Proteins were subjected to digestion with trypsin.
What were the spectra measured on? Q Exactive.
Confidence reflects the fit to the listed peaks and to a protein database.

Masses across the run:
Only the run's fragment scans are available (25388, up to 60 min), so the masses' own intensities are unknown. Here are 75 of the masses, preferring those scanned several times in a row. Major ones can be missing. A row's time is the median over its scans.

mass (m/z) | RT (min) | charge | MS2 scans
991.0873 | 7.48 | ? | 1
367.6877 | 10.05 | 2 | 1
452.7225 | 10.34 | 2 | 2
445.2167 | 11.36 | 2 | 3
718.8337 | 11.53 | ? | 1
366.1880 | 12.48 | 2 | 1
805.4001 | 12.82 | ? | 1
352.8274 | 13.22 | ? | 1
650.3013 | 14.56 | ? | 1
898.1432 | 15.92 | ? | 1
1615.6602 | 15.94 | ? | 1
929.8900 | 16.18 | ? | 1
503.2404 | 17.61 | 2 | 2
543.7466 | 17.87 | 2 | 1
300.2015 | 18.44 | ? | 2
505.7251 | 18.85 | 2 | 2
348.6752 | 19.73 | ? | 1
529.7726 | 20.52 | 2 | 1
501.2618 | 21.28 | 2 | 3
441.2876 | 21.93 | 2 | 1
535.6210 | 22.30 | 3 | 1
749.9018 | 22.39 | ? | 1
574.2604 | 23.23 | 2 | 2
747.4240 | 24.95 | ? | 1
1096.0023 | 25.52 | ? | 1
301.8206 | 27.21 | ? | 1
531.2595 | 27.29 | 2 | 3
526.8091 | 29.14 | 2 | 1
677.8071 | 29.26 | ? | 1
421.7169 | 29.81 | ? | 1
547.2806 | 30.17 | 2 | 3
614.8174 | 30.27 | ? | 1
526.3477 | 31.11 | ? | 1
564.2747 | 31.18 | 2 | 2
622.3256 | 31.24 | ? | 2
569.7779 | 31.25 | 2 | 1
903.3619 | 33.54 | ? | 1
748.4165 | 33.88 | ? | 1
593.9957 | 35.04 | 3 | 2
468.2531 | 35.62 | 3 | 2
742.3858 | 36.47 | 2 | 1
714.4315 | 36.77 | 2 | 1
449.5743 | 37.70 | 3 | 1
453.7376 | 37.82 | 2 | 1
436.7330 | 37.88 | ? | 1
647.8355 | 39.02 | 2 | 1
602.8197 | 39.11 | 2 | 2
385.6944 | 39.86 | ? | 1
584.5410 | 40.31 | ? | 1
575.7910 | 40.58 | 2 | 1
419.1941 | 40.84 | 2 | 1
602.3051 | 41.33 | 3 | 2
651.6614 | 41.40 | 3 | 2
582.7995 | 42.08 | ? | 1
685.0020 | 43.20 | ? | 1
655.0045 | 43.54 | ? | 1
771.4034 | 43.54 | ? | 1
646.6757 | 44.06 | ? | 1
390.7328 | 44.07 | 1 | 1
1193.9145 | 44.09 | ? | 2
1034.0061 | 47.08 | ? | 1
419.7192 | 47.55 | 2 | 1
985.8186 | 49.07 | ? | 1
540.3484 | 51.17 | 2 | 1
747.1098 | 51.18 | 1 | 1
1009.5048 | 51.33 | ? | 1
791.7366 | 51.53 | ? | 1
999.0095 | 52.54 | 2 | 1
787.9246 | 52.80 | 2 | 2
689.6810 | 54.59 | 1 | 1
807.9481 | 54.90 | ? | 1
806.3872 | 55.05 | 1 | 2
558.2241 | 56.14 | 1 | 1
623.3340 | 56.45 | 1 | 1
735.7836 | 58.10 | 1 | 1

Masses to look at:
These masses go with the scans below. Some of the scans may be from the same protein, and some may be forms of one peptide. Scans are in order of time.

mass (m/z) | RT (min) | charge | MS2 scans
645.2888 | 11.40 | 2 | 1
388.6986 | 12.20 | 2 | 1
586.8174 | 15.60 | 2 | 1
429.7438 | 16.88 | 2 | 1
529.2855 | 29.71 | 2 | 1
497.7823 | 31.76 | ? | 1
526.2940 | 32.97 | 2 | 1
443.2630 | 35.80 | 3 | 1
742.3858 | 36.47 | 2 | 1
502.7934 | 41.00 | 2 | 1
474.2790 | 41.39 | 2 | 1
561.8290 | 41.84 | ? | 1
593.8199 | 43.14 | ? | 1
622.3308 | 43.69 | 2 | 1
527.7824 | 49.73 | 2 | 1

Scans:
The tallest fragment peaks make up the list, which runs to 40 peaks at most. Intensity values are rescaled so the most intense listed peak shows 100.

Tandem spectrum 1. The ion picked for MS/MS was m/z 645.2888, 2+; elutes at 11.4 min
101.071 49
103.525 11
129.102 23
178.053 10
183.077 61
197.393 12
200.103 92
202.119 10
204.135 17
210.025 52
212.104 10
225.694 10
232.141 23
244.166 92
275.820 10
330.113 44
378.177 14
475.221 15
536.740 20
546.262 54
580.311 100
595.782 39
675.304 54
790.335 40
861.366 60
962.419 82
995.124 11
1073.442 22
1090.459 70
Matched peaks: {"y3": 475.22, "y4": 546.26, "y5": 675.30, "y6": 790.34, "y7": 861.37, "y8": 962.42, "y9": 1090.46, "b2": 200.10, "y9-NH3": 1073.44, "y9-H2O^2+": 536.74, "b2-NH3": 183.08, "imm Q": 101.07}
Candidate peptides:
- AQQTADEANE[Carbamidomethyl]R: very low

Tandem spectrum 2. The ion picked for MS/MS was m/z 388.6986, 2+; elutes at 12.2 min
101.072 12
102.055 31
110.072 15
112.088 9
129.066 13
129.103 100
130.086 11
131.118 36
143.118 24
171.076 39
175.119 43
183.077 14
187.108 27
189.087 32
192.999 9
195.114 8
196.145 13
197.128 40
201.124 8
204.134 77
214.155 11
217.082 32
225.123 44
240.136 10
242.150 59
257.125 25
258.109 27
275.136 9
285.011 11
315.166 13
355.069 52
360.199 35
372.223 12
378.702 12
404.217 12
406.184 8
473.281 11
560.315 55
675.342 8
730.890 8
Matched peaks: {"y1": 175.12, "y3": 360.20, "y4": 473.28, "y5": 560.32, "y6": 675.34, "b2": 217.08, "a2": 189.09, "imm R-NH3": 112.09}
Candidate peptides:
- TDSLANR: low

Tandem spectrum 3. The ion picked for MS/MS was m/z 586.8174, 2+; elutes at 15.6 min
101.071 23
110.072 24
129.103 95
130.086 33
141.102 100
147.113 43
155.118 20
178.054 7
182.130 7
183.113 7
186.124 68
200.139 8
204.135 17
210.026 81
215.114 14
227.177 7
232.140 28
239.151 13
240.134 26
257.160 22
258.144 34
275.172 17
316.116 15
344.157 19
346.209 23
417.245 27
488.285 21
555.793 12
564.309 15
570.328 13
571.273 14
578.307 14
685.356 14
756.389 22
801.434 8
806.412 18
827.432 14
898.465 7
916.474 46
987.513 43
Matched peaks: {"y1": 147.11, "y2": 275.17, "y3": 346.21, "y4": 417.25, "y5": 488.29, "y9": 916.47, "y10": 987.51, "b2": 257.16, "b6": 685.36, "b7": 756.39, "b8": 827.43, "b9": 898.47, "y1-H2O": 129.10, "y1-NH3": 130.09, "y2-NH3": 258.14, "b2-H2O": 239.15, "b2-NH3": 240.13, "p-NH3^2+": 578.31, "internal-ADE": 316.12, "imm Q": 101.07}
Candidate peptides:
- K[Carbamidomethyl]ADEALAAAQK: low
- [Carbamidomethyl]-KADEALAAAQK: very low
The peaks do not settle the modification site.

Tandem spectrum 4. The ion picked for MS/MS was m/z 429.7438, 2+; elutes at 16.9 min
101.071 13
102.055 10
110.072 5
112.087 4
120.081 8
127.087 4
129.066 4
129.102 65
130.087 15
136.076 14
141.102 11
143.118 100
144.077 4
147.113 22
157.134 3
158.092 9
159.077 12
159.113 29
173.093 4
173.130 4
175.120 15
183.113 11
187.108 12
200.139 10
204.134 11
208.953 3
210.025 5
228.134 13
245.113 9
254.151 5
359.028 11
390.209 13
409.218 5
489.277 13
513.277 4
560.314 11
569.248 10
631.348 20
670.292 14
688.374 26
Matched peaks: {"y1": 175.12, "y4": 390.21, "y5": 489.28, "y6": 560.31, "y7": 631.35, "y8": 688.37, "b2": 228.13, "y1-NH3": 158.09, "a1": 143.12, "a2": 200.14, "internal-GA-CO": 101.07, "internal-GA": 129.07, "internal-AS": 159.08, "imm R-NH3": 112.09}
Candidate peptides:
- [Carbamidomethyl]-LGAAVGASR: fairly high

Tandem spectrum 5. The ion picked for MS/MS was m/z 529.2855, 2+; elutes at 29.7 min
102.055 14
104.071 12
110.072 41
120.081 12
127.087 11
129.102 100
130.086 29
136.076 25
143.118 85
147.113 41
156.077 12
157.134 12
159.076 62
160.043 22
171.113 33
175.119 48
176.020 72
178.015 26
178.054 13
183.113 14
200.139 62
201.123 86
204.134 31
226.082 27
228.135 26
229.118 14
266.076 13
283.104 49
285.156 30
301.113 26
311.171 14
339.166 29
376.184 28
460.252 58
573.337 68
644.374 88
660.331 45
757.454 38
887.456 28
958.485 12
Matched peaks: {"y1": 147.11, "y3": 376.18, "y6": 660.33, "y8": 887.46, "b2": 171.11, "b3": 285.16, "y1-H2O": 129.10, "y1-NH3": 130.09, "a2": 143.12}
Candidate peptides:
- VANLGNLGD[Carbamidomethyl]K: medium

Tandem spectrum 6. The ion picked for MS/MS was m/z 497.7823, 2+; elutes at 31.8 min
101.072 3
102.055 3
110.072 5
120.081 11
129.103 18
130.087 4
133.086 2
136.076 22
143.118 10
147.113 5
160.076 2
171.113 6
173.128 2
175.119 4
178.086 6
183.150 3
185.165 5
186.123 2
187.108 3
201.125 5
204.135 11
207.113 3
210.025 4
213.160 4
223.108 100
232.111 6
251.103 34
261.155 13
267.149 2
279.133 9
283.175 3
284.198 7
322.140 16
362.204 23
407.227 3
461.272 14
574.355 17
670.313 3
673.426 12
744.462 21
Matched peaks: {"y1": 147.11, "y2": 204.14, "y3": 261.16, "y4": 362.20, "y5": 461.27, "y6": 574.36, "y7": 673.43, "y8": 744.46, "b2": 251.10, "b3": 322.14, "y1-H2O": 129.10, "y1-NH3": 130.09, "y2-H2O": 186.12, "y2-NH3": 187.11, "a2": 223.11, "internal-AV-CO": 143.12, "internal-AV": 171.11, "internal-VT-CO": 173.13, "internal-VI-CO": 185.17, "internal-VT": 201.13, "internal-VI": 213.16, "internal-AVI": 284.20, "imm Y": 136.08}
Candidate peptides:
- SYAVIVTGGK: high

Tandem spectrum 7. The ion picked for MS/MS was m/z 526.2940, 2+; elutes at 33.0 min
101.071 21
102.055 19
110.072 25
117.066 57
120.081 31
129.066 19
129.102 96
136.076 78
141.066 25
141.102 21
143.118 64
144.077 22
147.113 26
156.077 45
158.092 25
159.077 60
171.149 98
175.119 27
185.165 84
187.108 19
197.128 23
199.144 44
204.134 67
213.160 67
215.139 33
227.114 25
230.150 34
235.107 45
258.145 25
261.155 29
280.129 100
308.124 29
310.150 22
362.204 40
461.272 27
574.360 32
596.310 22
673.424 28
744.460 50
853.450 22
Relative to scan 6, this peptide measures about 57.02 Da heavier. Shared peaks include scan 6's y1, y2, y3, y4, y5, y6, y7 and y8. Moved by the same mass: scan 6's b2 to 308.12.
Matched peaks: {"y1": 147.11, "y2": 204.13, "y3": 261.16, "y4": 362.20, "y5": 461.27, "y6": 574.36, "y7": 673.42, "y8": 744.46, "b2": 308.12, "y1-H2O": 129.10, "y2-NH3": 187.11, "a1": 117.07, "a2": 280.13, "internal-VTG": 258.15, "imm Y": 136.08}
Candidate peptides:
- [Carbamidomethyl]-SYAVIVTGGK: low

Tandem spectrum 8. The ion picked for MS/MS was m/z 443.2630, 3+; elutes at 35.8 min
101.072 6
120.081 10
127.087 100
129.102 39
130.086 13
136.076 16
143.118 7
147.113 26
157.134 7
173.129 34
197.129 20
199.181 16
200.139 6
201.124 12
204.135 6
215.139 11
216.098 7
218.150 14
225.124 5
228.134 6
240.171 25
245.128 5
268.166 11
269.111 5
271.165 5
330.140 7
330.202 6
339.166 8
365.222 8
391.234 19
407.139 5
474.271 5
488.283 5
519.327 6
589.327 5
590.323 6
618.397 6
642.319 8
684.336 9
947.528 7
Matched peaks: {"y1": 147.11, "y3": 391.23, "y4": 519.33, "y5": 618.40, "y8": 947.53, "y8^2+": 474.27, "b2": 268.17, "y1-H2O": 129.10, "y1-NH3": 130.09, "y6-NH3^2+": 365.22, "a1": 127.09, "a2": 240.17, "internal-IN-CO": 200.14, "internal-SQ": 216.10, "internal-IN": 228.13, "internal-PF": 245.13, "internal-NSQ": 330.14, "imm Q": 101.07, "imm F": 120.08}
Candidate peptides:
- [Carbamidomethyl]-PIINSQVKPFK: medium

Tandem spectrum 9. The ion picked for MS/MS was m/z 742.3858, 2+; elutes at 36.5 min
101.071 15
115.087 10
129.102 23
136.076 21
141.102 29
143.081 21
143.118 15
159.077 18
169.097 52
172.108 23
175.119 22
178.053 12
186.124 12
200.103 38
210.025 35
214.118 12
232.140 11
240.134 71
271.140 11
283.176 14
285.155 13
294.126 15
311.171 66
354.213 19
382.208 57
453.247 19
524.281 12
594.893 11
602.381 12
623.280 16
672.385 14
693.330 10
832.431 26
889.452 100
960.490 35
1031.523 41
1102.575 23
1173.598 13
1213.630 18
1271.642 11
Matched peaks: {"y1": 175.12, "y6": 693.33, "y8": 889.45, "y9": 960.49, "y10": 1031.52, "y11": 1102.58, "y12": 1173.60, "b2": 143.08, "b3": 214.12, "b4": 311.17, "b5": 382.21, "b6": 453.25, "b7": 524.28, "a2": 115.09, "a3": 186.12, "a4": 283.18, "a5": 354.21, "internal-AP-CO": 141.10, "internal-AP": 169.10, "internal-AAG": 200.10, "internal-AAP": 240.13, "internal-AAAA": 285.16}
Candidate peptides:
- AAAPAAAAPVFAAGD[Carbamidomethyl]R: medium

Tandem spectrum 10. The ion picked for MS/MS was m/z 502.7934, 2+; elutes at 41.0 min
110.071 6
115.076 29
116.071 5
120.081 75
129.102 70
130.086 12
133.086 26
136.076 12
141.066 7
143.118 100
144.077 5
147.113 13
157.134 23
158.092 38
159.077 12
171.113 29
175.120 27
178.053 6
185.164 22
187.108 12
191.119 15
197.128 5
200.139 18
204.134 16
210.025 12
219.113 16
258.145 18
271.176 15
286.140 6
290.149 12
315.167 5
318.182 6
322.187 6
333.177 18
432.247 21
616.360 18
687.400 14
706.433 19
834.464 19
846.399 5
Matched peaks: {"y1": 147.11, "y2": 333.18, "y3": 432.25, "y5": 616.36, "y6": 687.40, "y7": 834.46, "b2": 171.11, "b3": 318.18, "y1-H2O": 129.10, "y1-NH3": 130.09, "y2-H2O": 315.17, "a2": 143.12, "internal-FA-CO": 191.12, "internal-FA": 219.11, "internal-VE[Carbamidomethyl]-CO": 258.15, "internal-VE[Carbamidomethyl]": 286.14, "internal-FAA": 290.15, "imm F": 120.08}
Candidate peptides:
- AVFAAIVE[Carbamidomethyl]K: medium

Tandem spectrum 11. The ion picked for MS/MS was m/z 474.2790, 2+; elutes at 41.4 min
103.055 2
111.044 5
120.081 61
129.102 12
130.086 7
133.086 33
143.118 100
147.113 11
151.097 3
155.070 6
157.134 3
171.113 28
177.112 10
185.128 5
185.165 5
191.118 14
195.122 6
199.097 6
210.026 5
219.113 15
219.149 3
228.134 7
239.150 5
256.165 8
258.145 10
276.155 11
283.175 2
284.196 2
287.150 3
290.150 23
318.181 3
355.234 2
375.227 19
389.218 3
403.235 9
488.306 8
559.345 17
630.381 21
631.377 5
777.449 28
Matched peaks: {"y1": 147.11, "y2": 276.16, "y3": 375.23, "y4": 488.31, "y5": 559.35, "y6": 630.38, "y7": 777.45, "b2": 171.11, "b3": 318.18, "b4": 389.22, "y1-H2O": 129.10, "y1-NH3": 130.09, "y2-H2O": 258.15, "a2": 143.12, "internal-AI-CO": 157.13, "internal-AI": 185.13, "internal-FA-CO": 191.12, "internal-FA": 219.11, "internal-AAI": 256.17, "internal-AIV": 284.20, "internal-FAA": 290.15, "internal-AAIV": 355.23, "internal-FAAI": 403.24, "imm F": 120.08}
Candidate peptides:
- AVFAAIVEK: fairly high

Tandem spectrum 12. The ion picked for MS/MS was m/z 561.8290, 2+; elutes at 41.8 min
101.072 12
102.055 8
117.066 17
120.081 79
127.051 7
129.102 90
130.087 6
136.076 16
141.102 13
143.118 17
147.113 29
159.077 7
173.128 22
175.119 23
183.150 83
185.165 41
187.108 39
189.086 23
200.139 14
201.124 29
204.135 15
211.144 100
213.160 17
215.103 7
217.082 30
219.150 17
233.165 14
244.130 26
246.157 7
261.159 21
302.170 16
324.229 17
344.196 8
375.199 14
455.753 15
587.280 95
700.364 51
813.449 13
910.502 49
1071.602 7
Matched peaks: {"y1": 175.12, "y2": 246.16, "y3": 375.20, "y5": 587.28, "y6": 700.36, "y7": 813.45, "y8": 910.50, "y8^2+": 455.75, "b2": 213.16, "a2": 185.17, "internal-PII": 324.23, "imm E": 102.06}
Candidate peptides:
- IVPIIPDEAR: high

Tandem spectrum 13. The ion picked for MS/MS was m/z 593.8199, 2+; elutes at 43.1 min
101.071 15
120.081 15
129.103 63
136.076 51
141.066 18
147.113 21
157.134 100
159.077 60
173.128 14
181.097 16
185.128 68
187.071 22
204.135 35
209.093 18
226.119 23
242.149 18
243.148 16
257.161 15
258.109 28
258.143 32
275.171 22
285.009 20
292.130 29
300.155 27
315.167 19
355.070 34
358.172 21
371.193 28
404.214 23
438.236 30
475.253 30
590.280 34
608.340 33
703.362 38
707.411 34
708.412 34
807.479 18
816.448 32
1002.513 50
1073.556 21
Matched peaks: {"y1": 147.11, "y2": 204.14, "y4": 404.21, "y5": 475.25, "y6": 590.28, "y7": 703.36, "y8": 816.45, "y10": 1002.51, "y11": 1073.56, "b2": 185.13, "b3": 242.15, "b4": 371.19, "y1-H2O": 129.10, "y3-H2O": 315.17, "a2": 157.13, "internal-GE-CO": 159.08, "internal-GE": 187.07, "internal-AGE": 258.11, "internal-GEL": 300.16}
Candidate peptides:
- LAGELLDAAEGK: high

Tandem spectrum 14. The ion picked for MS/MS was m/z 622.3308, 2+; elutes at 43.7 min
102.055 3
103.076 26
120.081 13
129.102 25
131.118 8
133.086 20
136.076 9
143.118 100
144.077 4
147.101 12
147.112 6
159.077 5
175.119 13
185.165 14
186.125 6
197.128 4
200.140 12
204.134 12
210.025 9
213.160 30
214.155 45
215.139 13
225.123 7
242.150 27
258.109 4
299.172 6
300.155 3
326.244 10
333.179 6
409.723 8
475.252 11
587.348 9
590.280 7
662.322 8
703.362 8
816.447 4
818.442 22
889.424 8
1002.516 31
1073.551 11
Relative to scan 13, this peptide measures about 57.02 Da heavier. Shared peaks include that scan's y1, y2, y5, y6, y7, y8, y10 and y11. Moved by the same mass: that scan's b2 to 242.15, b3 to 299.17.
Matched peaks: {"y1": 147.11, "y2": 204.13, "y3": 333.18, "y5": 475.25, "y6": 590.28, "y7": 703.36, "y8": 816.45, "y10": 1002.52, "y11": 1073.55, "b2": 242.15, "b3": 299.17, "y1-H2O": 129.10, "y2-H2O": 186.13, "a1": 143.12, "a2": 214.16, "internal-AGE": 258.11, "internal-GEL": 300.16, "imm E": 102.06}
Candidate peptides:
- [Carbamidomethyl]-LAGELLDAAEGK: fairly high

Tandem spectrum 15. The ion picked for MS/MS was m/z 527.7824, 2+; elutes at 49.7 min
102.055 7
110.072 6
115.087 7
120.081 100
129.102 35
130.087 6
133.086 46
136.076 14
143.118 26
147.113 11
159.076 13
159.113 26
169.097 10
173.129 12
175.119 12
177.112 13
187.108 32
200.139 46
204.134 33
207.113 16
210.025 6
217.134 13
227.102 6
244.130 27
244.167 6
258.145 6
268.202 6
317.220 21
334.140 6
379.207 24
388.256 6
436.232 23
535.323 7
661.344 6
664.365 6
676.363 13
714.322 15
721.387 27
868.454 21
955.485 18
Matched peaks: nothing assigned
Candidate peptides: not identified

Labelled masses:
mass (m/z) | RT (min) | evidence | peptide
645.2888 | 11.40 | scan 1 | AQQTADEANE[Carbamidomethyl]R (only a guess)
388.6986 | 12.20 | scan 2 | TDSLANR (uncertain)
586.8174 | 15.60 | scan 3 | K[Carbamidomethyl]ADEALAAAQK (site uncertain)
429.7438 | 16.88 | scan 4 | [Carbamidomethyl]-LGAAVGASR
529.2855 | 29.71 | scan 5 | VANLGNLGD[Carbamidomethyl]K (uncertain)
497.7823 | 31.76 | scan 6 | SYAVIVTGGK
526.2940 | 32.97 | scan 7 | [Carbamidomethyl]-SYAVIVTGGK (uncertain)
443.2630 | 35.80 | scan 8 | [Carbamidomethyl]-PIINSQVKPFK (uncertain)
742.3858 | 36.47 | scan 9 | AAAPAAAAPVFAAGD[Carbamidomethyl]R (uncertain)
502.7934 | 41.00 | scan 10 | AVFAAIVE[Carbamidomethyl]K (uncertain)
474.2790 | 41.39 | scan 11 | AVFAAIVEK
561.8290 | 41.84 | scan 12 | IVPIIPDEAR
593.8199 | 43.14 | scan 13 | LAGELLDAAEGK
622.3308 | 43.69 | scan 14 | [Carbamidomethyl]-LAGELLDAAEGK
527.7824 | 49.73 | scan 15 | unknown